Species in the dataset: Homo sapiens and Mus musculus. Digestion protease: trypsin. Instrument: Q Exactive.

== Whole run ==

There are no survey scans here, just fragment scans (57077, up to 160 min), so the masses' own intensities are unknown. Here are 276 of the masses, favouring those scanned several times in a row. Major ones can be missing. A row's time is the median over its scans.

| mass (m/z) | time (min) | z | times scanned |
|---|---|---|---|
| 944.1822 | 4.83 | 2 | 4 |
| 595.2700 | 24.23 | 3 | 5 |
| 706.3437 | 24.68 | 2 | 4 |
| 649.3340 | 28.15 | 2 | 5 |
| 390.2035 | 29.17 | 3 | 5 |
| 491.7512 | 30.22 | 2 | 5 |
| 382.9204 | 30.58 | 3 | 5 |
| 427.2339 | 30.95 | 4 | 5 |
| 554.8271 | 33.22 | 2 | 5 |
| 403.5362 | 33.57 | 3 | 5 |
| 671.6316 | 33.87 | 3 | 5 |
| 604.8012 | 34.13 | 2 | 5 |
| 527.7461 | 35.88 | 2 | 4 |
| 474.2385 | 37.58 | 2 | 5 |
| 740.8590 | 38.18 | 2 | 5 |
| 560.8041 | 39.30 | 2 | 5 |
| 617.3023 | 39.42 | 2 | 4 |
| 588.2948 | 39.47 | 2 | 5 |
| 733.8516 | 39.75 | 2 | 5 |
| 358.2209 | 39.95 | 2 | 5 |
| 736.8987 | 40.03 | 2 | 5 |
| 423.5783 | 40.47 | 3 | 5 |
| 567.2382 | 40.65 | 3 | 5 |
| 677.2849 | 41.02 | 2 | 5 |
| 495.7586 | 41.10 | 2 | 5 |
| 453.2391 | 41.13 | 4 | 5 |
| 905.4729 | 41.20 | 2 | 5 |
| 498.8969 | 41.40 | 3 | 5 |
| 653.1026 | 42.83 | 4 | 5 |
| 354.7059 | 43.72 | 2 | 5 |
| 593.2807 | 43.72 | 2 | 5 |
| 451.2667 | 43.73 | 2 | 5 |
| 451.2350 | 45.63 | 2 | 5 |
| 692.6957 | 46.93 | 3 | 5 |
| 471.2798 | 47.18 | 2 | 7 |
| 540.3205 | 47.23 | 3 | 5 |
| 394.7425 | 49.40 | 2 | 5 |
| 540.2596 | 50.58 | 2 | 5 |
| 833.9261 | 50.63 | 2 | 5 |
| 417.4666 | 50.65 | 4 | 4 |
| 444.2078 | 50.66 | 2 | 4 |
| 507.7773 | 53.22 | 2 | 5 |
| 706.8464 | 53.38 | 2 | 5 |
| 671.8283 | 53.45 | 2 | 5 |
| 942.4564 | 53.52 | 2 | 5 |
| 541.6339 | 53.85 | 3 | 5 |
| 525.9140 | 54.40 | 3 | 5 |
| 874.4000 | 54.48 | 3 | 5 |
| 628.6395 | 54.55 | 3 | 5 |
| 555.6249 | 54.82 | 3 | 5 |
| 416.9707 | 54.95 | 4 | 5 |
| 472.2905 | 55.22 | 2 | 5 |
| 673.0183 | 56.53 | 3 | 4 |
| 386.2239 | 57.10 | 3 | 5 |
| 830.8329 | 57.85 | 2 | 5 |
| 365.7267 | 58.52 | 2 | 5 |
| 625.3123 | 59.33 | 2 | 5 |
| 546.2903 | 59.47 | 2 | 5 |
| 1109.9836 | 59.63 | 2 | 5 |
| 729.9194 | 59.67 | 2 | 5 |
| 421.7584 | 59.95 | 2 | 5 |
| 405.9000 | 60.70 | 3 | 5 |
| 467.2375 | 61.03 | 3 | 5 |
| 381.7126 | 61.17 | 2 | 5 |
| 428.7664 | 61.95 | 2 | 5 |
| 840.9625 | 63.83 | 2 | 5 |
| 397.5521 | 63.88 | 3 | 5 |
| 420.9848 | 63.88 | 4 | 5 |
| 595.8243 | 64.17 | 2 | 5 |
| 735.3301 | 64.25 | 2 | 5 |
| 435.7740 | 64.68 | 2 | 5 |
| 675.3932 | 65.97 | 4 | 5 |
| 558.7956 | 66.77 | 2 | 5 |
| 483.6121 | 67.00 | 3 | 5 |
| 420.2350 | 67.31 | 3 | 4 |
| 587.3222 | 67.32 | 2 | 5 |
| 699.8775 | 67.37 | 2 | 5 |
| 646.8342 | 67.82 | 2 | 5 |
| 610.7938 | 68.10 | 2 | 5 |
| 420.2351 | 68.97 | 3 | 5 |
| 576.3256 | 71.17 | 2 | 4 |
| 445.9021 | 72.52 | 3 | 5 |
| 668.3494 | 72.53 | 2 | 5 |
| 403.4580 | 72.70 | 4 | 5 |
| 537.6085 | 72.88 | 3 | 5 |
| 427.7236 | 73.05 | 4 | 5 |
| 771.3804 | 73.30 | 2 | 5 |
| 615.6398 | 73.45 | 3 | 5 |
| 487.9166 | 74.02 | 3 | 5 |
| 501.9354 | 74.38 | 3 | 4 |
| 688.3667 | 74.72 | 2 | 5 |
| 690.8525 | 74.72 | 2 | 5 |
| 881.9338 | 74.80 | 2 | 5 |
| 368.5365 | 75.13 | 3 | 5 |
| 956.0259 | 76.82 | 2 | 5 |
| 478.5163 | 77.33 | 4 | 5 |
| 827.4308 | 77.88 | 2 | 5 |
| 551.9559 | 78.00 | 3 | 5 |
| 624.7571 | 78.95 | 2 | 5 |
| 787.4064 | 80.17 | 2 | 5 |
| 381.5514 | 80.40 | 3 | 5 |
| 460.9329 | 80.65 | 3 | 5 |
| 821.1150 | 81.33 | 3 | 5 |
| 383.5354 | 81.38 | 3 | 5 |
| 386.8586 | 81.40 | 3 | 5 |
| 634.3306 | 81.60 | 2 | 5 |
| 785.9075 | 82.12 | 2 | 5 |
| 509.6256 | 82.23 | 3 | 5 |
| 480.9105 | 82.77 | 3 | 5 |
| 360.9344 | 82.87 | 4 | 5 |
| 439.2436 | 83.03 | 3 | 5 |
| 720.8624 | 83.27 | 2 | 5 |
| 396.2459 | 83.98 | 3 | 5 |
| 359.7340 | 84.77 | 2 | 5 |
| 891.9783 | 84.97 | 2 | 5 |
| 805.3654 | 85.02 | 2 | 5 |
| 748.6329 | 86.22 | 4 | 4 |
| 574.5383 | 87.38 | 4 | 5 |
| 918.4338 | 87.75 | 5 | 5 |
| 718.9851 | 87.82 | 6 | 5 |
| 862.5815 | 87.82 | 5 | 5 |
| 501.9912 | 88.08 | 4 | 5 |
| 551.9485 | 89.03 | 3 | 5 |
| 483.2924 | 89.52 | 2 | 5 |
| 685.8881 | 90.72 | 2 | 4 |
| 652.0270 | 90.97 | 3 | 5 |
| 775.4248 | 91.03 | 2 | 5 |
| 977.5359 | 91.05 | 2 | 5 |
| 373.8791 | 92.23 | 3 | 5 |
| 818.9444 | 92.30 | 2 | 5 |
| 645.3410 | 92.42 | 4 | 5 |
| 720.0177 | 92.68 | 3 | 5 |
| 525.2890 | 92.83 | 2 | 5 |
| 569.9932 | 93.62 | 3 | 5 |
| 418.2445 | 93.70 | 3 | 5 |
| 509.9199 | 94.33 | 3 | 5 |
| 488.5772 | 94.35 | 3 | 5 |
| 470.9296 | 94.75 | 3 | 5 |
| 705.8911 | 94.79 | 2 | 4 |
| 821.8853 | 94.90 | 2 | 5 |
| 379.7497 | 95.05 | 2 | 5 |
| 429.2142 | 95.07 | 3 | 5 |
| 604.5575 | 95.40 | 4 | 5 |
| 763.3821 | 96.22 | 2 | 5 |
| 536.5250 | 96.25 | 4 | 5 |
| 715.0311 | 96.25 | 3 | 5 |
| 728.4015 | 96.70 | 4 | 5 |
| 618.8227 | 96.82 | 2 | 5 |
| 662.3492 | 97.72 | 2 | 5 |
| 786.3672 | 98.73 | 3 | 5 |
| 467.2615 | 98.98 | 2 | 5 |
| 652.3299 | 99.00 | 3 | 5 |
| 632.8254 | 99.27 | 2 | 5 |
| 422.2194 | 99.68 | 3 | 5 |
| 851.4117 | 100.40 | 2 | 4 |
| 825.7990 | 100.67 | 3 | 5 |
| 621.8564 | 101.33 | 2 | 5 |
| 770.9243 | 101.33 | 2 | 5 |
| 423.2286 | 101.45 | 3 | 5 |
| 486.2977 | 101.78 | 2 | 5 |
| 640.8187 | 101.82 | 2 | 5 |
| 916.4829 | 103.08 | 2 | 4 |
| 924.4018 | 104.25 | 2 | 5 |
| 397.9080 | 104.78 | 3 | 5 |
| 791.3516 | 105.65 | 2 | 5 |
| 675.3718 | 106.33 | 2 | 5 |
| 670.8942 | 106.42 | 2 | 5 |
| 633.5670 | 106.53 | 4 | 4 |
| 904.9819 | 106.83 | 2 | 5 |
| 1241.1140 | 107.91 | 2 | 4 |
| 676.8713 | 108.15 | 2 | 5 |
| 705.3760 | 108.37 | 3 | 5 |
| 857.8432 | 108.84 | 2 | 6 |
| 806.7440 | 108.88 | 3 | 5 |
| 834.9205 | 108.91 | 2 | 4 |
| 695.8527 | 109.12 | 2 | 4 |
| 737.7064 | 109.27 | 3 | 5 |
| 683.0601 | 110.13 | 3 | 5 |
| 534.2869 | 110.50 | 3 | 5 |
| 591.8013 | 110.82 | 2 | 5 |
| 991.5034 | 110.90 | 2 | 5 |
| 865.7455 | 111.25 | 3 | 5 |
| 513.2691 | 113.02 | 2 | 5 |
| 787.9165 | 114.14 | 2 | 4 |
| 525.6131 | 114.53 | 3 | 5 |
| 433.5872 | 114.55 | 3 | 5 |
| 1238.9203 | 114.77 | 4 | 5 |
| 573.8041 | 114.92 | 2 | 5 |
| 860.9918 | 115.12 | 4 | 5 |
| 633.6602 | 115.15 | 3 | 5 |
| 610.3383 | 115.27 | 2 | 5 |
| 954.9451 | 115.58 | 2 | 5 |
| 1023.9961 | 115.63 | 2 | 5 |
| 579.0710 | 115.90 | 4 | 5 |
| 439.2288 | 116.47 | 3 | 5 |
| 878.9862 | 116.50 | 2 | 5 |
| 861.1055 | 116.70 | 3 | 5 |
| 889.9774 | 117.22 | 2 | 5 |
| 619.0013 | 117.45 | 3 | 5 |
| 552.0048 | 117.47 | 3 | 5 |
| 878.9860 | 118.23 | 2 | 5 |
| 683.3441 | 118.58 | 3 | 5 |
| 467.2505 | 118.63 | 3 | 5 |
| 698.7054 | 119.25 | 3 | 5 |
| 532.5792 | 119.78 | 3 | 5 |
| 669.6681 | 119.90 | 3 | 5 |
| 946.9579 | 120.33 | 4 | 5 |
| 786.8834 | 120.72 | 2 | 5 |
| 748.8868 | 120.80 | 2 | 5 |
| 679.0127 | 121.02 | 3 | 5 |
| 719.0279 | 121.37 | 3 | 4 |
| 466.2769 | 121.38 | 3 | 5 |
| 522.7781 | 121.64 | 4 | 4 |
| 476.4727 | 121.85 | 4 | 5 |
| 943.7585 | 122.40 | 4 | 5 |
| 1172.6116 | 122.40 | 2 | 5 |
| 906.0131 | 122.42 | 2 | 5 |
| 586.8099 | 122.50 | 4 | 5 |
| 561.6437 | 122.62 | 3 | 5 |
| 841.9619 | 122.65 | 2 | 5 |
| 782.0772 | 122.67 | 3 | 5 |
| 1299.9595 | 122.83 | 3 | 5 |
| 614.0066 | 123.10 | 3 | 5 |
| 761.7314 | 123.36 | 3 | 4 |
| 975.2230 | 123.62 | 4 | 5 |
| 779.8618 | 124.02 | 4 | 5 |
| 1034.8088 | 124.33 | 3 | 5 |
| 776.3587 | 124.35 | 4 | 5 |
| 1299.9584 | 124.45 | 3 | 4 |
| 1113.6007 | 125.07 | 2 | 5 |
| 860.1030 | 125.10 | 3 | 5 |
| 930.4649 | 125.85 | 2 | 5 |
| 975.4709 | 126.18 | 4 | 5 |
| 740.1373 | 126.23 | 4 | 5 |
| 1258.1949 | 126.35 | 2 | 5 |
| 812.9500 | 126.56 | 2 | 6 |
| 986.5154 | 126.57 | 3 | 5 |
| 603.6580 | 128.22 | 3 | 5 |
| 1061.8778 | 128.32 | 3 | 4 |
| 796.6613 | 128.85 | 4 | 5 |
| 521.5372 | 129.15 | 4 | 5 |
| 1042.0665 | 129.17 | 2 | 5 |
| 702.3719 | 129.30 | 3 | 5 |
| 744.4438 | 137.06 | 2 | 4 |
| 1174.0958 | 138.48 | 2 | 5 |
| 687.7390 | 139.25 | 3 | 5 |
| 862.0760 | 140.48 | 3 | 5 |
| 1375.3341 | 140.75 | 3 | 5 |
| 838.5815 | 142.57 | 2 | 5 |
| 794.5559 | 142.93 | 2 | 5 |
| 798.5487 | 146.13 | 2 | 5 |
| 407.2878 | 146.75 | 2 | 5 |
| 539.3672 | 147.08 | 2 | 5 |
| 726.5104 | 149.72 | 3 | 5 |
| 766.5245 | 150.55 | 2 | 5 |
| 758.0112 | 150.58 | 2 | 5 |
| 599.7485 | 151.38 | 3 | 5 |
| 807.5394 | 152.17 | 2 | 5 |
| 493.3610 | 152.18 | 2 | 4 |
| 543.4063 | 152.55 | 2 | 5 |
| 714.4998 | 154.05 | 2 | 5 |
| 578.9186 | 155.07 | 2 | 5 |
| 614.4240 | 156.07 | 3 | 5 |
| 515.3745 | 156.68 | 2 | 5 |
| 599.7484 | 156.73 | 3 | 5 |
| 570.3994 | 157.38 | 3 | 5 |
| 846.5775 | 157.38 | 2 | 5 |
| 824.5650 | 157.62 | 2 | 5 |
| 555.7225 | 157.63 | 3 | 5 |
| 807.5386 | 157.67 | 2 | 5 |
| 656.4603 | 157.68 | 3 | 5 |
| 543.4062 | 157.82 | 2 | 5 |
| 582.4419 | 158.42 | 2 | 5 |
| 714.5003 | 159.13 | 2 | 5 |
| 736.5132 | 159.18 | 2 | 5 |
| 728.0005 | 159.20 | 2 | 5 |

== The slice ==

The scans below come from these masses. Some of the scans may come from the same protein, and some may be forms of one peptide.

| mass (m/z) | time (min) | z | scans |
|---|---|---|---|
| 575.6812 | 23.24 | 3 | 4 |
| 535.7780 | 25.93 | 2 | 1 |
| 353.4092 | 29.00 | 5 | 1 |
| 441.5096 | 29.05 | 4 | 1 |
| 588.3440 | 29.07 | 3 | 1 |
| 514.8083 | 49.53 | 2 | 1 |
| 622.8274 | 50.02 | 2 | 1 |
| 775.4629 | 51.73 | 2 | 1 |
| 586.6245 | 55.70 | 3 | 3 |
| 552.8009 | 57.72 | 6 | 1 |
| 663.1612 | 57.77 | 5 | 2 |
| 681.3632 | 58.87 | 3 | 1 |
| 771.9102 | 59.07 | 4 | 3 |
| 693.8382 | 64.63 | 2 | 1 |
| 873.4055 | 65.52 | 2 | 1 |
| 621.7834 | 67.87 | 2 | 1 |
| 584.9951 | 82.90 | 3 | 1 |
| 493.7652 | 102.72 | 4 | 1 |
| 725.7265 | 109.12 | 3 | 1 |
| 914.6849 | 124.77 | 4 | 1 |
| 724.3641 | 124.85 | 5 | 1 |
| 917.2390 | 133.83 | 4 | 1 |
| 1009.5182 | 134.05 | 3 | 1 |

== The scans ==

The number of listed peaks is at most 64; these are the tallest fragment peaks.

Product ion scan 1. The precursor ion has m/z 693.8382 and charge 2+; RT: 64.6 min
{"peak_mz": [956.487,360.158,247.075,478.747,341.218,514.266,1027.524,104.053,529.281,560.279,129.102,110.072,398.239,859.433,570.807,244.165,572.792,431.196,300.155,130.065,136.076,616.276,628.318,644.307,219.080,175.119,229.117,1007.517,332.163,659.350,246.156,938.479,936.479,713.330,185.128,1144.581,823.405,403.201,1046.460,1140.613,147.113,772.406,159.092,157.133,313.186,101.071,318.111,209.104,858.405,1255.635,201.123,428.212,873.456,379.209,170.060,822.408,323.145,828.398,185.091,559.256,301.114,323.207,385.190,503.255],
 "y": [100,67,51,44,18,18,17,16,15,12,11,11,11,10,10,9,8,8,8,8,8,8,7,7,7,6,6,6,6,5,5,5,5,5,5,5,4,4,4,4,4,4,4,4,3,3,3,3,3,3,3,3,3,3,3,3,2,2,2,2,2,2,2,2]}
Peak identities: 147.113 = y1; 244.165 = y2; 341.218 = y3; 398.239 = y4; 529.281 = y5; 644.307 = y6; 772.406 = y7; 859.433 = y8; 956.487 = y9; 478.747 = y9 2+; 1027.524 = y10; 514.266 = y10 2+; 1140.613 = y11; 570.807 = y11 2+; 1255.635 = y12; 628.318 = y12 2+; 247.075 = b2; 360.158 = b3; 431.196 = b4; 858.405 = b8; 1046.460 = b10; 129.102 = y1-H2O; 323.207 = y3-H2O; 938.479 = y9-H2O; 219.080 = a2; 332.163 = a3; 403.201 = a4; 157.133 = int. LA-CO; 185.091 = int. PS; 185.128 = int. LA; 201.123 = int. DL-CO; 229.117 = int. DL; 300.155 = int. DLA; 313.186 = int. PSK; 428.212 = int. PSKD; 559.256 = int. PSKDM; 616.276 = int. PSKDMG; 104.053 = immonium M
Call: MDLAPSKDMGPPK
Estimated confidence: 90%
Alternatives: none close

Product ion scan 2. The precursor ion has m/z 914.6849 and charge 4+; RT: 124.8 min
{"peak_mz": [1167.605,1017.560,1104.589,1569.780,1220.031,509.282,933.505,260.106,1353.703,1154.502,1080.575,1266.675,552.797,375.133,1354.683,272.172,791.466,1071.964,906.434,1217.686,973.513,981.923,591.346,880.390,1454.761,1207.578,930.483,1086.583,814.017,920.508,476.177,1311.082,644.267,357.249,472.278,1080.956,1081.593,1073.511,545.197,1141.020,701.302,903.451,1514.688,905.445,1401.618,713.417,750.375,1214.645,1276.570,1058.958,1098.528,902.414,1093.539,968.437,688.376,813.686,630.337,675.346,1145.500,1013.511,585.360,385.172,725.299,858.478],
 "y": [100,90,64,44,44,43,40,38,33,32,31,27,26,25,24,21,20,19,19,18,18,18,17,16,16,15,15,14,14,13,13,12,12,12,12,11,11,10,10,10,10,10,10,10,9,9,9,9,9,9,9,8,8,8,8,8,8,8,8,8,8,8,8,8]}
Peak identities: 591.346 = y6; 791.466 = y8; 920.508 = y9; 1017.560 = y10; 509.282 = y10 2+; 1104.589 = y11; 552.797 = y11 2+; 1217.686 = y12; 968.437 = b9; 725.299 = b13 2+; 981.923 = b19 2+; 1080.956 = b21 2+; 1154.502 = b22 2+; 1220.031 = b23 2+; 1276.570 = b24 2+; 1086.583 = y11-H2O; 1071.964 = b21-H2O 2+; 1145.500 = b22-H2O 2+; 1311.082 = b25-H2O 2+
Call: GISEDSHLESLQDVGQSAAPTFMISPETVTGTGKK plus a calcium ion in place of two protons (+37.947 Da), site not determined
Estimated confidence: 40%
Alternatives: none close

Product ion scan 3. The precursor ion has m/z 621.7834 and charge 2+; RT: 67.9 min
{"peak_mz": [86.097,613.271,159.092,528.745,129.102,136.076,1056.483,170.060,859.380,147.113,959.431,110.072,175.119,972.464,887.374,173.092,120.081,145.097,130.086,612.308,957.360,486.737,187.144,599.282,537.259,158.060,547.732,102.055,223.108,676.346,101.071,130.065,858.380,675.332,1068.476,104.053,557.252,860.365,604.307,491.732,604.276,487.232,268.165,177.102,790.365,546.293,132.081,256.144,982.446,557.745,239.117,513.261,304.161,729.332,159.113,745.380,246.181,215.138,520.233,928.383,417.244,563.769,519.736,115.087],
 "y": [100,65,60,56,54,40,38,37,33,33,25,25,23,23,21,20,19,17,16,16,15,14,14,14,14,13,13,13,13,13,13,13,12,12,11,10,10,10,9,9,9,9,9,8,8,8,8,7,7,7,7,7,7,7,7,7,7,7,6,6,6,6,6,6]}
Peak identities: 147.113 = y1; 729.332 = y7; 858.380 = y8; 959.431 = y9; 1056.483 = y10; 528.745 = y10 2+; 129.102 = y1-H2O; 130.086 = y1-NH3; 519.736 = y10-H2O 2+; 520.233 = y10-NH3 2+; 256.144 = a2; 613.271 = prec-NH3 2+; 102.055 = immonium E; 159.092 = immonium W
Call: WPTETDVSSAK plus a sodium ion in place of a proton (+21.982 Da), site not determined
Estimated confidence: 90%
Alternatives: none close

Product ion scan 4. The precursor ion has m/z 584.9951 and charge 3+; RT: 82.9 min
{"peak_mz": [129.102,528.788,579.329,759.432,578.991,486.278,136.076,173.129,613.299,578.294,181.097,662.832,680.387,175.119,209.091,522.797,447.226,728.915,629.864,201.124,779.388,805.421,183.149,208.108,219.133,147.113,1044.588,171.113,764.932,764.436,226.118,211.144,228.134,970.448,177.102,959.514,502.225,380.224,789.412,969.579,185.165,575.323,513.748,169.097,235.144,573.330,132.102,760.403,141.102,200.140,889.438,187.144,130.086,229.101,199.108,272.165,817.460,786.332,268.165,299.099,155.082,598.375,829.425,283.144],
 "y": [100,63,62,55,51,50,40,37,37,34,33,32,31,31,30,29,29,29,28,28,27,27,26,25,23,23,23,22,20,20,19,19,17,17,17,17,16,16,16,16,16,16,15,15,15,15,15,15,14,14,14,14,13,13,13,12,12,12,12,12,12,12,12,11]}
Peak identities: 132.102 = y1; 219.133 = y2; 447.226 = y4; 575.323 = y5; 817.460 = y7; 1044.588 = y10; 522.797 = y10 2+; 629.864 = y12 2+; 680.387 = y13 2+; 728.915 = y14 2+; 486.278 = y14 3+; 764.436 = y15 2+; 226.118 = b2; 201.124 = y2-H2O; 208.108 = b2-H2O; 209.091 = b2-NH3; 578.294 = b6-H2O; 805.421 = b9-H2O; 578.991 = prec-H2O 3+; 228.134 = int. IGG; 579.329 = prec-H2O 3+ 13C; 764.932 = y15 2+ 13C
Call: QPAPTTIGGLNKKPMSL
Estimated confidence: 99%
Alternatives: none close

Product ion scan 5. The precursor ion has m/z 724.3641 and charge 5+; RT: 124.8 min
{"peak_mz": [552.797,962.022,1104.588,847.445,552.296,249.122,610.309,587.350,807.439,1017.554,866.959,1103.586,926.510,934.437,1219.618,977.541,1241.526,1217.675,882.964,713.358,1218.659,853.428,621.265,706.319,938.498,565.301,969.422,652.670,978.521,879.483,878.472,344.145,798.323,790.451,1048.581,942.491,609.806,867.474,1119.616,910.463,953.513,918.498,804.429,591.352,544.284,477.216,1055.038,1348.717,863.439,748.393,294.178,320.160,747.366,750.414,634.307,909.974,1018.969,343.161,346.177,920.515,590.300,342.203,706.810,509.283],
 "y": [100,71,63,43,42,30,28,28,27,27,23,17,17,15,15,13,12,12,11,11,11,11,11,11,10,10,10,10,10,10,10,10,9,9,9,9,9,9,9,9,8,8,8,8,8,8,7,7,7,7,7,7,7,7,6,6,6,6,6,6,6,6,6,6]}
Peak identities: 591.352 = y6; 920.515 = y9; 1017.554 = y10; 509.283 = y10 2+; 1104.588 = y11; 552.797 = y11 2+; 1217.675 = y12; 1348.717 = y13; 748.393 = y14 2+; 847.445 = y16 2+; 565.301 = y16 3+; 882.964 = y17 2+; 918.498 = y18 2+; 706.319 = b13 2+; 544.284 = y11-NH3 2+; 909.974 = y18-NH3 2+; 343.161 = int. QDV; 346.177 = int. PTF; 477.216 = int. PTFM; 590.300 = int. PTFMI
Call: GISEDSHLESLQDVGQSAAPTFMISPETVTGTGKK
Estimated confidence: 90%
Alternatives: none close

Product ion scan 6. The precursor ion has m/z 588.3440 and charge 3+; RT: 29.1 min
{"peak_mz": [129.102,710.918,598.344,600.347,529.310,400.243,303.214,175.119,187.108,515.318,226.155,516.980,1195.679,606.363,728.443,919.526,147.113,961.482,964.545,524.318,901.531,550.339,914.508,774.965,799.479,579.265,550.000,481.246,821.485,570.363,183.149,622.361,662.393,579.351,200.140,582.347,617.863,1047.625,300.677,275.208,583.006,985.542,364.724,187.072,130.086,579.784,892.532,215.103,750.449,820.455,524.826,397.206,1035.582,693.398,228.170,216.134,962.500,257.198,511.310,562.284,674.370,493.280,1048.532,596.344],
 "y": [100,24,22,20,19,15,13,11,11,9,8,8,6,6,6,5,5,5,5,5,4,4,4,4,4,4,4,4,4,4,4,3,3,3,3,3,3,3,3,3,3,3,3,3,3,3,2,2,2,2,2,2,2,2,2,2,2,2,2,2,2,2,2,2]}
Peak identities: 175.119 = y1; 303.214 = y2; 529.310 = y4; 600.347 = y5; 300.677 = y5 2+; 728.443 = y6; 364.724 = y6 2+; 799.479 = y7; 400.243 = y7 2+; 914.508 = y8; 985.542 = y9; 493.280 = y9 2+; 1195.679 = y11; 598.344 = y11 2+; 662.393 = y12 2+; 710.918 = y13 2+; 774.965 = y14 2+; 516.980 = y14 3+; 550.000 = y15 3+; 215.103 = b2; 964.545 = b9; 1035.582 = b10; 582.347 = b11 2+; 617.863 = b12 2+; 550.339 = b5-H2O; 187.108 = a2; 187.072 = int. AD; 200.140 = int. AK; 226.155 = int. KP; 228.170 = int. VK; 397.206 = int. PIAD; 596.344 = int. PIADAK; 622.361 = int. PKPIAD
Call: DVKPKPIADAKAPEKR
Estimated confidence: 99%
Alternatives: none close

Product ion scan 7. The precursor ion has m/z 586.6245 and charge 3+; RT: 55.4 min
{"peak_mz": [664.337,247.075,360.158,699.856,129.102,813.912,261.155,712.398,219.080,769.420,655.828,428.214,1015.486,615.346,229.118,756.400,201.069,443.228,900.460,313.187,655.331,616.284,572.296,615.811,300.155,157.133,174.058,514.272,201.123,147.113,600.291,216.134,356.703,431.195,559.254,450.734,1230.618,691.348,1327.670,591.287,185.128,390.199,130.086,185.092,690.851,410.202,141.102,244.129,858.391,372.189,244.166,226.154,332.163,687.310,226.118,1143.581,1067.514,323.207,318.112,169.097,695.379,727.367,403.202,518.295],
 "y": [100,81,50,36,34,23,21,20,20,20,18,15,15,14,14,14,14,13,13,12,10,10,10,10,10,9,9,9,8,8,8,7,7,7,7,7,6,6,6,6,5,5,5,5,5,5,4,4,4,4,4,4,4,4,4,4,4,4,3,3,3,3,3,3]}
Relative to scan 1, this peptide measures about 371.19 Da heavier. The peaks in common include that scan's b2, b3, b4 and y1. Shifted by that mass: that scan's y2 to 615.346 (y5 here), y3 to 712.398 (y6 here), y4 to 769.420 (y7 here), y5 to 900.460 (y8 here), y6 to 1015.486 (y9 here).
Peak identities: 147.113 = y1; 261.155 = y2; 390.199 = y3; 518.295 = y4; 615.346 = y5; 712.398 = y6; 356.703 = y6 2+; 769.420 = y7; 900.460 = y8; 450.734 = y8 2+; 1015.486 = y9; 1143.581 = y10; 572.296 = y10 2+; 1230.618 = y11; 615.811 = y11 2+; 1327.670 = y12; 664.337 = y12 2+; 699.856 = y13 2+; 756.400 = y14 2+; 813.912 = y15 2+; 247.075 = b2; 360.158 = b3; 431.195 = b4; 372.189 = b7 2+; 129.102 = y1-H2O; 130.086 = y1-NH3; 244.129 = y2-NH3; 695.379 = y6-NH3; 655.331 = y12-H2O 2+; 655.828 = y12-NH3 2+; 690.851 = y13-H2O 2+; 691.348 = y13-NH3 2+; 219.080 = a2; 332.163 = a3; 403.202 = a4; 141.102 = int. AP-CO; 157.133 = int. LA-CO; 169.097 = int. AP; 185.092 = int. PS; 185.128 = int. LA; 201.123 = int. DL-CO; 216.134 = int. SK; 226.154 = int. PK; 229.118 = int. DL; 300.155 = int. DLA; 313.187 = int. PSK; 323.207 = int. PPK; 428.214 = int. PSKD; 559.254 = int. PSKDM
Call: MDLAPSKDMGPPKENK
Estimated confidence: 99%
Alternatives: none close

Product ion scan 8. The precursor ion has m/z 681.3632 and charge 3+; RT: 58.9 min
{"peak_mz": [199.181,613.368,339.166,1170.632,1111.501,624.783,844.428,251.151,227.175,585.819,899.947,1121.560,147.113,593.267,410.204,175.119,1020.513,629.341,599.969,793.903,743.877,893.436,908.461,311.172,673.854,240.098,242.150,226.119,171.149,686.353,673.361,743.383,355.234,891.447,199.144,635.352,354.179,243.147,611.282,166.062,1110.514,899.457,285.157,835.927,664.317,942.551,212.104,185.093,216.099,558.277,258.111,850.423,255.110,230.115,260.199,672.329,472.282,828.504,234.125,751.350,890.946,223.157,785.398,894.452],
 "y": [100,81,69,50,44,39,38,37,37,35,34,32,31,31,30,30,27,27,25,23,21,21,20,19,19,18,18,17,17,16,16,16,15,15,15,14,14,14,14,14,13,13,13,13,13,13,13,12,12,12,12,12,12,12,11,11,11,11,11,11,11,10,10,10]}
Peak identities: 147.113 = y1; 260.199 = y2; 613.368 = y5; 828.504 = y7; 942.551 = y8; 1170.632 = y10; 585.819 = y10 2+; 629.341 = y11 2+; 686.353 = y12 2+; 743.383 = y13 2+; 793.903 = y14 2+; 844.428 = y15 2+; 908.461 = y16 2+; 227.175 = b2; 355.234 = b3; 785.398 = y14-NH3 2+; 835.927 = y15-NH3 2+; 899.457 = y16-H2O 2+; 899.947 = y16-NH3 2+; 199.181 = a2; 185.093 = int. SP; 212.104 = int. QT-H2O; 216.099 = int. TN; 226.119 = int. PQ; 230.115 = int. QT; 242.150 = int. LQ; 354.179 = int. PQQ; 743.877 = y13 2+ 13C
Call: LLQTTNNSPMNSKPQQIK
Estimated confidence: 99%
Alternatives: none close

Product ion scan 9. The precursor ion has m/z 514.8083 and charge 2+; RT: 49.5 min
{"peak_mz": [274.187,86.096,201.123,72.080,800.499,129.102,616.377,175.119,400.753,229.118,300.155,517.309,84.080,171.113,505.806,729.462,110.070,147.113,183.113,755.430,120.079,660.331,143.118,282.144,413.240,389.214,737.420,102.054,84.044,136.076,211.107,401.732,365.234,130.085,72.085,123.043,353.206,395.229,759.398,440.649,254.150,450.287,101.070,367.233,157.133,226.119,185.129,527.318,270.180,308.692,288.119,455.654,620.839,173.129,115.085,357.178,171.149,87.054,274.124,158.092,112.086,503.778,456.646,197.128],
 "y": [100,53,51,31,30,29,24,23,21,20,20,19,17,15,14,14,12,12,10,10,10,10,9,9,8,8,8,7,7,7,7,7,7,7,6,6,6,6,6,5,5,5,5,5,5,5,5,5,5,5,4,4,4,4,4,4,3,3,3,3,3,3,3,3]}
Peak identities: 175.119 = y1; 274.187 = y2; 389.214 = y3; 517.309 = y4; 616.377 = y5; 308.692 = y5 2+; 729.462 = y6; 365.234 = y6 2+; 800.499 = y7; 400.753 = y7 2+; 450.287 = y8 2+; 229.118 = b2; 300.155 = b3; 413.240 = b4; 755.430 = b7; 158.092 = y1-NH3; 211.107 = b2-H2O; 282.144 = b3-H2O; 395.229 = b4-H2O; 737.420 = b7-H2O; 102.054 = a1; 201.123 = a2; 505.806 = prec-H2O 2+; 143.118 = int. VA-CO; 157.133 = int. AL-CO; 171.113 = int. VA; 185.129 = int. AL; 72.080 = immonium V; 84.044 = immonium E-H2O; 84.080 = immonium K-NH3; 86.096 = immonium L/I; 112.086 = immonium R-NH3
Call: EVALVKDVR
Estimated confidence: 99%
Alternatives: none close

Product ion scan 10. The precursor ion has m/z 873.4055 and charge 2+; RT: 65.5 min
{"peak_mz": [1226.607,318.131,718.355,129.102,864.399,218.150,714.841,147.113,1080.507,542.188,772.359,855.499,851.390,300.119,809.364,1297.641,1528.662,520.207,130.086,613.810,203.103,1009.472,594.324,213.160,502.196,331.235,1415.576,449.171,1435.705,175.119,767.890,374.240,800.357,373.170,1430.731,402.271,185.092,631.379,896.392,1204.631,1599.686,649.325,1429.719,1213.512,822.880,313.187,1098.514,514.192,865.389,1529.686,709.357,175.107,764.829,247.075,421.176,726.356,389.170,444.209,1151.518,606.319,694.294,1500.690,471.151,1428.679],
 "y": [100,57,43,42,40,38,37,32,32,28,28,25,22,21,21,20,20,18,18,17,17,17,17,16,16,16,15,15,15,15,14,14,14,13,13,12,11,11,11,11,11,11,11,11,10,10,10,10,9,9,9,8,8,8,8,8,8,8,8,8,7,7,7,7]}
Peak identities: 147.113 = y1; 218.150 = y2; 331.235 = y3; 402.271 = y4; 1226.607 = y11; 613.810 = y11 2+; 1297.641 = y12; 649.325 = y12 2+; 1428.679 = y13; 714.841 = y13 2+; 772.359 = y14 2+; 822.880 = y15 2+; 203.103 = b2; 318.131 = b3; 449.171 = b4; 520.207 = b5; 1213.512 = b11; 1415.576 = b13; 1528.662 = b14; 764.829 = b14 2+; 1599.686 = b15; 800.357 = b15 2+; 129.102 = y1-H2O; 130.086 = y1-NH3; 185.092 = b2-H2O; 300.119 = b3-H2O; 502.196 = b5-H2O; 175.107 = a2; 421.176 = a4; 864.399 = prec-H2O 2+; 247.075 = int. DM; 313.187 = int. PSK
Call: TTDMAPSKETEMALAK with a sodium ion in place of a proton (+21.982 Da) (unlocalised)
Estimated confidence: 90%
Alternatives: none close

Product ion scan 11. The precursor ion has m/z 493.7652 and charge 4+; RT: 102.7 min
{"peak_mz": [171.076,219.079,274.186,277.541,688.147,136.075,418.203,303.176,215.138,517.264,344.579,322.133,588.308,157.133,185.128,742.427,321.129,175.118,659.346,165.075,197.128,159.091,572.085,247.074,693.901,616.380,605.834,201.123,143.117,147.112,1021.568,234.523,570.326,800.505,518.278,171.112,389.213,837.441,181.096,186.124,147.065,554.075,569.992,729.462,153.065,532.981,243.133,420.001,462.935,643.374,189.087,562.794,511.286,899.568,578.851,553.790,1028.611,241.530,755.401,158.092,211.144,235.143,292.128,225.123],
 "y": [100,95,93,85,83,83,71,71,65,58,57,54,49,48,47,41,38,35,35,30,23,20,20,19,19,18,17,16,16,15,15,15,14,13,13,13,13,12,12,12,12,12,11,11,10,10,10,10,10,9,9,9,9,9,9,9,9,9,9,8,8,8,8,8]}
Compared with scan 9, the neutral mass is about 943.43 Da heavier. The peaks in common include that scan's y1, y2, y3, y5, y6 and y7.
Peak identities: 175.118 = y1; 274.186 = y2; 389.213 = y3; 616.380 = y5; 729.462 = y6; 800.505 = y7; 899.568 = y8; 1028.611 = y9; 578.851 = y10 2+; 643.374 = y11 2+; 693.901 = y12 2+; 462.935 = y12 3+; 742.427 = y13 2+; 532.981 = y14 3+; 247.074 = b2; 158.092 = y1-NH3; 219.079 = a2
Call: DMELPTEKEVALVKDVR
Estimated confidence: 99%
Alternatives: none close

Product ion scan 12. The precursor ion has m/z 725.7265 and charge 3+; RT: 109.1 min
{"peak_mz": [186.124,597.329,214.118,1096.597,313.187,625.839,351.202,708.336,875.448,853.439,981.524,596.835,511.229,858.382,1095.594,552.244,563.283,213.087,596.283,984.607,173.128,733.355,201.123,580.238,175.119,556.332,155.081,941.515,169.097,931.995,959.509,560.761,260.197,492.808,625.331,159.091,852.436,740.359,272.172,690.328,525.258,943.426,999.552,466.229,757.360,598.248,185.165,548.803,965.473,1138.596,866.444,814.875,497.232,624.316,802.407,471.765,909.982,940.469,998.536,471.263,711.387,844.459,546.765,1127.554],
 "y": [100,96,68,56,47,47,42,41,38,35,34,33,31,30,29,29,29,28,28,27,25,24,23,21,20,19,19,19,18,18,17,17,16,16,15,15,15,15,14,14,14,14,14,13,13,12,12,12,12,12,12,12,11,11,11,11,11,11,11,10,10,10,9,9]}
Peak identities: 260.197 = y2; 984.607 = y9; 492.808 = y9 2+; 875.448 = y16 2+; 931.995 = y17 2+; 981.524 = y18 2+; 214.118 = b2; 313.187 = b3; 866.444 = y16-H2O 2+; 186.124 = a2
Call: NVVLPTETEVAPAKDVTLLK and a potassium ion in place of a proton (+37.956 Da), position not fixed by the fragments
Estimated confidence: 40%
Alternatives: none close

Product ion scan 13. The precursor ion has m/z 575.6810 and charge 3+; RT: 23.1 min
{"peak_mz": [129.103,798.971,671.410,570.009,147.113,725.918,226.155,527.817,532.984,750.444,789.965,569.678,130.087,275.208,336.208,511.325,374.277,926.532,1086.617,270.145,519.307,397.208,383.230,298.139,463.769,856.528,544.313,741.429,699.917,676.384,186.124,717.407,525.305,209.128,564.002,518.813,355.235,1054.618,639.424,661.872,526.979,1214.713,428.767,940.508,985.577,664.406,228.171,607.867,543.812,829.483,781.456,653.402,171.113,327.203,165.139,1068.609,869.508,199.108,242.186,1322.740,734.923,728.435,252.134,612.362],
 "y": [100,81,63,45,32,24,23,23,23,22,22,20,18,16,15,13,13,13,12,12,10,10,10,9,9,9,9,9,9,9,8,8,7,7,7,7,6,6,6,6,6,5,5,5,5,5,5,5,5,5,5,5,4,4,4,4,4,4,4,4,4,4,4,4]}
Peak identities: 147.113 = y1; 275.208 = y2; 374.277 = y3; 671.410 = y6; 336.208 = y6 2+; 856.528 = y8; 428.767 = y8 2+; 985.577 = y9; 1086.617 = y10; 543.812 = y10 2+; 1214.713 = y11; 664.406 = y12 2+; 699.917 = y13 2+; 750.444 = y14 2+; 798.971 = y15 2+; 532.984 = y15 3+; 226.155 = b2; 327.203 = b3; 511.325 = b5; 639.424 = b6; 869.508 = b8; 926.532 = b9; 463.769 = b9 2+; 1054.618 = b10; 527.817 = b10 2+; 676.384 = b13 2+; 725.918 = b14 2+; 789.965 = b15 2+; 129.103 = y1-H2O; 130.087 = y1-NH3; 653.402 = y6-H2O; 1068.609 = y10-H2O; 209.128 = b2-NH3; 518.813 = b10-H2O 2+; 519.307 = b10-NH3 2+; 717.407 = b14-NH3 2+; 781.456 = b15-NH3 2+; 569.678 = prec-H2O 3+; 570.009 = prec-NH3 3+; 171.113 = int. PT-CO; 186.124 = int. GK; 199.108 = int. PT; 228.171 = int. VK; 242.186 = int. IK; 252.134 = int. PTA-H2O; 270.145 = int. PTA; 298.139 = int. PAE; 383.230 = int. PTAI; 397.208 = int. PAEV; 525.305 = int. PAEVK
Call: KPTAIKTEGKPAEVKK
Estimated confidence: 99%
Alternatives: none close

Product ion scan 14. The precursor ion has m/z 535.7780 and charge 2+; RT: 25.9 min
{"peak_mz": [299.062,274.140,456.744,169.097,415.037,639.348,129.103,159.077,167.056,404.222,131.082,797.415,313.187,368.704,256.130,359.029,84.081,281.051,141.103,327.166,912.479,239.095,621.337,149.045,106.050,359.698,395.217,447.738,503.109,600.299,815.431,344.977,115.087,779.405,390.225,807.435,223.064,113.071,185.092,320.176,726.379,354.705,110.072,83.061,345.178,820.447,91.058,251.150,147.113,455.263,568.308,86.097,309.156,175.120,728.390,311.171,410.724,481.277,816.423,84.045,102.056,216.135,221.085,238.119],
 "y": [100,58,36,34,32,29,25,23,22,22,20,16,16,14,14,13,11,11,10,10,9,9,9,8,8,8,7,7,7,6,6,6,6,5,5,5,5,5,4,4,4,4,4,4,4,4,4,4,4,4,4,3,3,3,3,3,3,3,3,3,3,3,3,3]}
Peak identities: 106.050 = y1; 274.140 = y3; 345.178 = y4; 600.299 = y7; 728.390 = y8; 815.431 = y9; 912.479 = y10; 456.744 = y10 2+; 159.077 = b2; 256.130 = b3; 568.308 = b6; 639.348 = b7; 320.176 = b7 2+; 726.379 = b8; 797.415 = b9; 447.738 = b10 2+; 327.166 = y4-H2O; 238.119 = b3-H2O; 621.337 = b7-H2O; 311.171 = b7-H2O 2+; 779.405 = b9-H2O; 131.082 = a2; 313.187 = int. PSK; 481.277 = int. PSKPA; 84.081 = immonium K-NH3
Call: ASPSKPASAPAS
Estimated confidence: 99%
Alternatives: none close

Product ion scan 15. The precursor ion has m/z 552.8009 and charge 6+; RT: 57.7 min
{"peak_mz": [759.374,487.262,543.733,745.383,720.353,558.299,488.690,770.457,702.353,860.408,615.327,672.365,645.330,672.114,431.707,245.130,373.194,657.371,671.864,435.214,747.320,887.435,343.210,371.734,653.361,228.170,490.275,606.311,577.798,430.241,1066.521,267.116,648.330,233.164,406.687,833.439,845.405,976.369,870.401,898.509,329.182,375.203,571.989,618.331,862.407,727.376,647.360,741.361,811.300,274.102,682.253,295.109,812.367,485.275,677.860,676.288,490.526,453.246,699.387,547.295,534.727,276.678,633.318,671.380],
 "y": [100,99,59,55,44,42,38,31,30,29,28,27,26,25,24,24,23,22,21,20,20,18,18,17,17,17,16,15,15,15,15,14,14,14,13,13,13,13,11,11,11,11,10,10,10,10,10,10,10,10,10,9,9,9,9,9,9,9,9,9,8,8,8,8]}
Peak identities: 648.330 = y6; 745.383 = y7; 373.194 = y7 2+; 615.327 = y12 2+; 571.989 = y16 3+; 653.361 = y18 3+; 228.170 = b2; 677.860 = b13 2+; 727.376 = y7-H2O; 618.331 = b12-H2O 2+; 485.275 = int. PTSAK
Call: VKATPMPSRPSTTPFIDKKPTSAKPSSTTPR
Estimated confidence: 60%
Alternatives: none close
Likely also present: VKAFGPGLQGGSAGSPAR (3+, m/z 552.97): 343.210 = y3; 430.241 = y4; 487.262 = y5; 558.299 = y6; 645.330 = y7; 657.371 = b7; 702.353 = y8; 759.374 = y9; 770.457 = b8; 887.435 = y10; 898.509 = b9

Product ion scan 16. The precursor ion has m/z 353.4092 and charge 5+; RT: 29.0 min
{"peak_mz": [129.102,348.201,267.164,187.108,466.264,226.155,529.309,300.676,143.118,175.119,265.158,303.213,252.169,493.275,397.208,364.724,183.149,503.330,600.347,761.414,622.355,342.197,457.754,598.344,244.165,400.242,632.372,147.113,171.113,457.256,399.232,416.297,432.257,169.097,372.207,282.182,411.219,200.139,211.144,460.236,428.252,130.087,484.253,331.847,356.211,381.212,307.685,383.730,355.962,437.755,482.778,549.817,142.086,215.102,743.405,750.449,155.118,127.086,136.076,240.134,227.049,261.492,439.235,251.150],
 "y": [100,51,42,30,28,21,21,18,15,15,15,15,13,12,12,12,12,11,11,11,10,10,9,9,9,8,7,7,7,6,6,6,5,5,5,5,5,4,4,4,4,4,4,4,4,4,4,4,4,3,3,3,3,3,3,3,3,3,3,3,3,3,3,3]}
Same neutral mass as scan 6, at another charge and at about the same time. Shared peaks include that scan's y2, y4, y5, y5 2+, y6 2+, y7 2+, y9 2+ and y11 2+.
Peak identities: 175.119 = y1; 303.213 = y2; 432.257 = y3; 529.309 = y4; 265.158 = y4 2+; 600.347 = y5; 300.676 = y5 2+; 364.724 = y6 2+; 400.242 = y7 2+; 267.164 = y7 3+; 457.754 = y8 2+; 493.275 = y9 2+; 549.817 = y10 2+; 598.344 = y11 2+; 399.232 = y11 3+; 215.102 = b2; 482.778 = b9 2+; 356.211 = y6-NH3 2+; 187.108 = a2; 282.182 = int. PIA; 397.208 = int. PIAD; 622.355 = int. PKPIAD
Call: DVKPKPIADAKAPEKR
Estimated confidence: 99%
Alternatives: none close
Likely also present: KGIEESLRK (3+, m/z 353.88): 147.113 = y1; 416.297 = y3; 428.252 = b4; 503.330 = y4; 632.372 = y5; 761.414 = y6

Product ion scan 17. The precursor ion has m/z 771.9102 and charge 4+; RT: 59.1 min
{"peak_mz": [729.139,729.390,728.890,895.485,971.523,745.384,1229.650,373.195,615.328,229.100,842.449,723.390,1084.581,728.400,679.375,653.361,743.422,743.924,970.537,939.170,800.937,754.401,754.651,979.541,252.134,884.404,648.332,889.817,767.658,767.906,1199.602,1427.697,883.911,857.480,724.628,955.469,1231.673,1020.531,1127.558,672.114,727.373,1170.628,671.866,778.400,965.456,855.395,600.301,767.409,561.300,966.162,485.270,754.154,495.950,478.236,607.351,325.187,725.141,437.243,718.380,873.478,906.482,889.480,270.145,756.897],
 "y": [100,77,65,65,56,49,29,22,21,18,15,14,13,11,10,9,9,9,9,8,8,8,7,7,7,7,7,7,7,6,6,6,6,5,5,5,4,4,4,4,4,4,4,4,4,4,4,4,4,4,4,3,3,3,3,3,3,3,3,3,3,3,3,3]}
Peak identities: 561.300 = y5; 648.332 = y6; 745.384 = y7; 373.195 = y7 2+; 873.478 = y8; 437.243 = y8 2+; 1229.650 = y12; 615.328 = y12 2+; 679.375 = y13 2+; 743.422 = y14 2+; 495.950 = y14 3+; 800.937 = y15 2+; 857.480 = y16 2+; 979.541 = y18 2+; 653.361 = y18 3+; 895.485 = y25 3+; 939.170 = y26 3+; 971.523 = y27 3+; 728.890 = y27 4+; 754.154 = y28 4+; 270.145 = b3; 1127.558 = b11; 1170.628 = b22 2+; 727.373 = y7-H2O; 970.537 = y18-H2O 2+; 252.134 = b3-H2O; 767.409 = prec-H2O 4+; 767.658 = prec-NH3 4+; 229.100 = int. PM; 485.270 = int. PTSAK; 729.139 = y27 4+ 13C; 729.390 = y27 4+ 13C2; 743.924 = y14 2+ 13C; 754.401 = y28 4+ 13C; 754.651 = y28 4+ 13C2; 767.906 = prec-NH3 4+ 13C
Call: ATPMPSRPSTTPFIDKKPTSAKPSSTTPR
Estimated confidence: 90%
Alternatives: none close

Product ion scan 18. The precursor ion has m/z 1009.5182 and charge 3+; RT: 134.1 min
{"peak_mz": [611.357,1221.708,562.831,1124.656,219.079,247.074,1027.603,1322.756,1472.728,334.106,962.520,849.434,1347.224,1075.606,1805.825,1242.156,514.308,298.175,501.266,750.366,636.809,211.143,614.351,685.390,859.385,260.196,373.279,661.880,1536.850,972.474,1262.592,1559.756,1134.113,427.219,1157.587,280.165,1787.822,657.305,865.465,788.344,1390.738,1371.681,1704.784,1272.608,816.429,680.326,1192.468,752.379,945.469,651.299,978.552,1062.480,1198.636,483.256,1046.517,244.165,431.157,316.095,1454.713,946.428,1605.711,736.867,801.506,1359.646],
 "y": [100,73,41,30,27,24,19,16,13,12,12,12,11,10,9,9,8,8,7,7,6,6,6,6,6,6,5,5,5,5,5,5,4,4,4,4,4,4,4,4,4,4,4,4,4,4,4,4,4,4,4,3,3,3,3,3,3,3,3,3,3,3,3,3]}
Peak identities: 260.196 = y2; 373.279 = y3; 801.506 = y7; 1027.603 = y9; 514.308 = y9 2+; 1124.656 = y10; 562.831 = y10 2+; 1221.708 = y11; 611.357 = y11 2+; 1322.756 = y12; 661.880 = y12 2+; 1536.850 = y14; 1134.113 = y21 2+; 1198.636 = y22 2+; 1242.156 = y23 2+; 1347.224 = y25 2+; 1390.738 = y26 2+; 247.074 = b2; 334.106 = b3; 431.157 = b4; 1605.711 = b15; 1704.784 = b16; 1805.825 = b17; 316.095 = b3-H2O; 1787.822 = b17-H2O; 219.079 = a2; 211.143 = int. PL; 280.165 = int. SPL-H2O; 298.175 = int. SPL; 427.219 = int. PLSE; 651.299 = int. PPPETE; 657.305 = int. PLSETE
Call: DMSPLSETEMALGKDVTPPPETEVVLIK
Estimated confidence: 99%
Alternatives: none close

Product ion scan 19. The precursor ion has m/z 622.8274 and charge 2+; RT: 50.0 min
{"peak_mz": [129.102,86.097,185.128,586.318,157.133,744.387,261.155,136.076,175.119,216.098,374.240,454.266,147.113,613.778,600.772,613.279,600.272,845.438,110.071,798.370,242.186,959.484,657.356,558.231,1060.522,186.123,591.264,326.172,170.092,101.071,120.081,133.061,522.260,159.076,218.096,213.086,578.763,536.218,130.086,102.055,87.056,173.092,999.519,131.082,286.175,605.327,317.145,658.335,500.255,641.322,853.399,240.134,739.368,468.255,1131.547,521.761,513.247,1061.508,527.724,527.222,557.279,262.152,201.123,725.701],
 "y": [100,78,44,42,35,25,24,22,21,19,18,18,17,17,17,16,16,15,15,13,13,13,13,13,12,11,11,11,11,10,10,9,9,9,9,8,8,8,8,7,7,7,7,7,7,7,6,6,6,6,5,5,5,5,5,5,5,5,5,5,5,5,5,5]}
Peak identities: 133.061 = y1; 261.155 = y2; 374.240 = y3; 586.318 = y5; 657.356 = y6; 744.387 = y7; 845.438 = y8; 959.484 = y9; 1060.522 = y10; 185.128 = b2; 286.175 = b3; 521.761 = y10-H2O 2+; 557.279 = y11-H2O 2+; 641.322 = b7-H2O; 739.368 = b8-NH3; 853.399 = b9-H2O; 157.133 = a2; 131.082 = int. SA-CO; 159.076 = int. SA; 173.092 = int. AT; 213.086 = int. PD; 216.098 = int. TN; 242.186 = int. LK; 317.145 = int. TNT; 326.172 = int. PDL; 454.266 = int. PDLK; 86.097 = immonium L/I; 87.056 = immonium N
Call: LATNTSAPDLKN
Estimated confidence: 99%
Alternatives: none close

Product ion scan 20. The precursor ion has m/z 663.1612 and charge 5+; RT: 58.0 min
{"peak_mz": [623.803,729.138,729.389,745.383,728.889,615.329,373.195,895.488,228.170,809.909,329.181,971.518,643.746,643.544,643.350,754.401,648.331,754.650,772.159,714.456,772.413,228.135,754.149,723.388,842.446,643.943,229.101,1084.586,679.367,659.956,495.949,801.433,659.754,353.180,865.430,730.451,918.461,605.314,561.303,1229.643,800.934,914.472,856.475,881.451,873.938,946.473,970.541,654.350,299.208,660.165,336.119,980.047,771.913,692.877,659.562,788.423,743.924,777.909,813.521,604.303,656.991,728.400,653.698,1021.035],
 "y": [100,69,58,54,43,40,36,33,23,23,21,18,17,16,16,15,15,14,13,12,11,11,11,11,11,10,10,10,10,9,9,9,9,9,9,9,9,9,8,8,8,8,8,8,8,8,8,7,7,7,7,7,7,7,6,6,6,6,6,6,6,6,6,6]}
Compared with scan 17, the neutral mass is about 227.16 Da heavier. Shared peaks include that scan's y7 2+, y12, y12 2+, y13 2+, y14 3+, y15 2+, y25 3+ and y27 3+.
Peak identities: 561.303 = y5; 648.331 = y6; 745.383 = y7; 373.195 = y7 2+; 1229.643 = y12; 615.329 = y12 2+; 679.367 = y13 2+; 495.949 = y14 3+; 800.934 = y15 2+; 895.488 = y25 3+; 971.518 = y27 3+; 643.350 = y30 5+; 228.170 = b2; 299.208 = b3; 856.475 = b16 2+; 970.541 = y18-H2O 2+; 659.562 = prec-H2O 5+; 659.754 = prec-NH3 5+; 659.956 = prec-NH3 5+ 13C; 801.433 = y15 2+ 13C
Call: VKATPMPSRPSTTPFIDKKPTSAKPSSTTPR
Estimated confidence: 90%
Alternatives: none close

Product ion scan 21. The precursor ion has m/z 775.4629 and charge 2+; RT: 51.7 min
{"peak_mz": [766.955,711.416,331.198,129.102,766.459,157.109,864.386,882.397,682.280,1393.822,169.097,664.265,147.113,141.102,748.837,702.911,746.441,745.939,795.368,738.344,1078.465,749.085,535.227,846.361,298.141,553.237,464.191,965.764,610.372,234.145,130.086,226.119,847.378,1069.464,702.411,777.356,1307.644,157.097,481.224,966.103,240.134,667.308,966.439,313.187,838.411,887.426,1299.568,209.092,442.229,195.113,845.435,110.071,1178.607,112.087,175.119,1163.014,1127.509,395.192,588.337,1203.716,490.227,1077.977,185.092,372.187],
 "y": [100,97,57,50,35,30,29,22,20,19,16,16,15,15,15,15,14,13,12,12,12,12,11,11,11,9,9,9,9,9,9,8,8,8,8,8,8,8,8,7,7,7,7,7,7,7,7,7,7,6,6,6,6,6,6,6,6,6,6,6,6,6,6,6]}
Peak identities: 147.113 = y1; 234.145 = y2; 331.198 = y3; 1393.822 = y14; 610.372 = b12 2+; 702.411 = b14 2+; 129.102 = y1-H2O; 130.086 = y1-NH3; 313.187 = y3-H2O; 766.459 = prec-H2O 2+; 766.955 = prec-NH3 2+; 112.087 = immonium R-NH3
Call: RPAVASARPSILPSK
Estimated confidence: 90%
Alternatives: none close

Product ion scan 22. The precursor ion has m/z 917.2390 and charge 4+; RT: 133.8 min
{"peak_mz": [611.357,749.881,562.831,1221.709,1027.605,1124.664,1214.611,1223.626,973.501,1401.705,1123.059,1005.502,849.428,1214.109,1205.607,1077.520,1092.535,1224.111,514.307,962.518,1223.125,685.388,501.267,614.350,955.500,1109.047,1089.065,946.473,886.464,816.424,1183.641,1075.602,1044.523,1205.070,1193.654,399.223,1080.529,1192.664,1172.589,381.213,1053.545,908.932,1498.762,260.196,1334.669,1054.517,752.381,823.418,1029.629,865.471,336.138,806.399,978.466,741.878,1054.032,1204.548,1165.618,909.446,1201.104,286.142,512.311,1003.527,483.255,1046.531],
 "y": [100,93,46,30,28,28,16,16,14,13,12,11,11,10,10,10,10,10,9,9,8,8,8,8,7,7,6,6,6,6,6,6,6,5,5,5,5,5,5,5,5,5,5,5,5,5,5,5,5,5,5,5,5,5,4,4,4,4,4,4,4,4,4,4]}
Relative to scan 18, this peptide measures about 639.39 Da heavier. Recurring here: scan 18's y2, y9, y9 2+, y10, y10 2+, y11 and y11 2+. Shifted by that mass: scan 18's b2 to 886.464 (b8 here), b3 to 973.501 (b9 here).
Peak identities: 260.196 = y2; 1027.605 = y9; 514.307 = y9 2+; 1124.664 = y10; 562.831 = y10 2+; 1221.709 = y11; 611.357 = y11 2+; 286.142 = b3; 399.223 = b4; 512.311 = b5; 886.464 = b8; 973.501 = b9; 1183.641 = b11; 1123.059 = b21 2+; 1172.589 = b22 2+; 1223.125 = b23 2+; 381.213 = b4-H2O; 955.500 = b9-H2O; 1165.618 = b11-H2O; 741.878 = b14-H2O 2+; 806.399 = b15-H2O 2+; 1214.109 = b23-H2O 2+; 1214.611 = b23-NH3 2+; 1223.626 = b23 2+ 13C
Call: EVGLLKDMSPLSETEMALGKDVTPPPETEVVLIK
Estimated confidence: 90%
Alternatives: none close

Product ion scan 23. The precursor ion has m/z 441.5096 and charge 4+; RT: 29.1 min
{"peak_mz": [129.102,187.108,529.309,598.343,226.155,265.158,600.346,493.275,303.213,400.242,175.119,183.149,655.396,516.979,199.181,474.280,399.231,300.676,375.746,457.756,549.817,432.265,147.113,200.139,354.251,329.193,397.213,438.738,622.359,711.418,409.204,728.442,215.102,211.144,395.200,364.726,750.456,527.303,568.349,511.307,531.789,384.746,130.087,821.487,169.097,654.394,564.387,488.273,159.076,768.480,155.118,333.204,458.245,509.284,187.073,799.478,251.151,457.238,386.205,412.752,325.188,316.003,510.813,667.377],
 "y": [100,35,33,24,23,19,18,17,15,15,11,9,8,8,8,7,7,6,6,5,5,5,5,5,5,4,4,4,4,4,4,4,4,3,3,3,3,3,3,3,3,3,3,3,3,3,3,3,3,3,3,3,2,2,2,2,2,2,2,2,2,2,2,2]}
Same neutral mass as scan 16, at another charge and at about the same time. Recurring here: scan 16's y5 2+, y6 2+, y7 2+, y8 2+, y9 2+, y10 2+, y11 2+ and y11 3+.
Peak identities: 175.119 = y1; 303.213 = y2; 529.309 = y4; 265.158 = y4 2+; 600.346 = y5; 300.676 = y5 2+; 728.442 = y6; 364.726 = y6 2+; 799.478 = y7; 400.242 = y7 2+; 457.756 = y8 2+; 493.275 = y9 2+; 549.817 = y10 2+; 598.343 = y11 2+; 399.231 = y11 3+; 474.280 = y13 3+; 516.979 = y14 3+; 412.752 = y15 4+; 215.102 = b2; 568.349 = b5; 333.204 = b6 2+; 711.418 = y6-NH3; 325.188 = b3-H2O; 509.284 = b10-H2O 2+; 187.108 = a2; 159.076 = int. AD-CO; 169.097 = int. AP; 183.149 = int. PI-CO; 187.073 = int. AD; 200.139 = int. AK; 211.144 = int. PI; 226.155 = int. KP; 354.251 = int. KPK; 386.205 = int. ADAK; 622.359 = int. PKPIAD
Call: DVKPKPIADAKAPEKR
Estimated confidence: 99%
Alternatives: none close

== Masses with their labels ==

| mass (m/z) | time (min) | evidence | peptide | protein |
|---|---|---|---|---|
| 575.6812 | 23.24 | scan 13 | KPTAIKTEGKPAEVKK | MAP4 |
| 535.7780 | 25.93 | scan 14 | ASPSKPASAPAS | MAP4 |
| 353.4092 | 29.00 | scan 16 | DVKPKPIADAKAPEKR | MAP4 |
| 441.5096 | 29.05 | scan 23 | DVKPKPIADAKAPEKR | MAP4 |
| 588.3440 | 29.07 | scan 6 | DVKPKPIADAKAPEKR | MAP4 |
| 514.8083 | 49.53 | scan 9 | EVALVKDVR | MAP4 |
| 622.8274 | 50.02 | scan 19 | LATNTSAPDLKN | MAP4 |
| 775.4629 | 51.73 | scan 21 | RPAVASARPSILPSK | MAP4 |
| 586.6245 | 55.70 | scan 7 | MDLAPSKDMGPPKENK | MAP4 |
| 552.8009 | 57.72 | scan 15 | VKATPMPSRPSTTPFIDKKPTSAKPSSTTPR (uncertain) | MAP4, if the peptide is right |
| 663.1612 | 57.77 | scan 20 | VKATPMPSRPSTTPFIDKKPTSAKPSSTTPR | MAP4 |
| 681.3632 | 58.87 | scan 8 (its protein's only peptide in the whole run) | LLQTTNNSPMNSKPQQIK | GTPBP1 (rests on one peptide) |
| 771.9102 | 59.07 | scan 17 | ATPMPSRPSTTPFIDKKPTSAKPSSTTPR | MAP4 |
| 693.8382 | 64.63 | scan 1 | MDLAPSKDMGPPK | MAP4 |
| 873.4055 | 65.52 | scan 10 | TTDMAPSKETEMALAK plus a sodium ion in place of a proton (+21.982 Da), site not determined | MAP4 |
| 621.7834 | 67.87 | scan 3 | WPTETDVSSAK, carrying a sodium ion in place of a proton (+21.982 Da) at an undetermined site | MAP4 |
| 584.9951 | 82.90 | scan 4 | QPAPTTIGGLNKKPMSL | MAP4 |
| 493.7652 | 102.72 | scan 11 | DMELPTEKEVALVKDVR | MAP4 |
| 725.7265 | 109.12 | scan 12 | NVVLPTETEVAPAKDVTLLK plus a potassium ion in place of a proton (+37.956 Da), site not determined (only a guess) | MAP4, if the peptide is right |
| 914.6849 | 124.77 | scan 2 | GISEDSHLESLQDVGQSAAPTFMISPETVTGTGKK plus a calcium ion in place of two protons (+37.947 Da), site not determined (only a guess) | MAP4, if the peptide is right |
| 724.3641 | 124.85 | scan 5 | GISEDSHLESLQDVGQSAAPTFMISPETVTGTGKK | MAP4 |
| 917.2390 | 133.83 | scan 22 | EVGLLKDMSPLSETEMALGKDVTPPPETEVVLIK | MAP4 |
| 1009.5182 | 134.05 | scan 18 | DMSPLSETEMALGKDVTPPPETEVVLIK | MAP4 |

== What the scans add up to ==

- Scans 1, 3, 4, 5, 6, 7, 9, 10, 11, 13, 14, 16, 17, 18, 19, 20, 21, 22 and 23: 17 peptides of Microtubule-associated protein 4 (MAP4, P27816). These scans cover residues 247-262, 305-332, 362-377, 499-532, 600-634, 727-743, 755-797, 833-848, 889-919 and 923-934 of its 1152 residues. Scans 2, 12 and 15 may belong here too.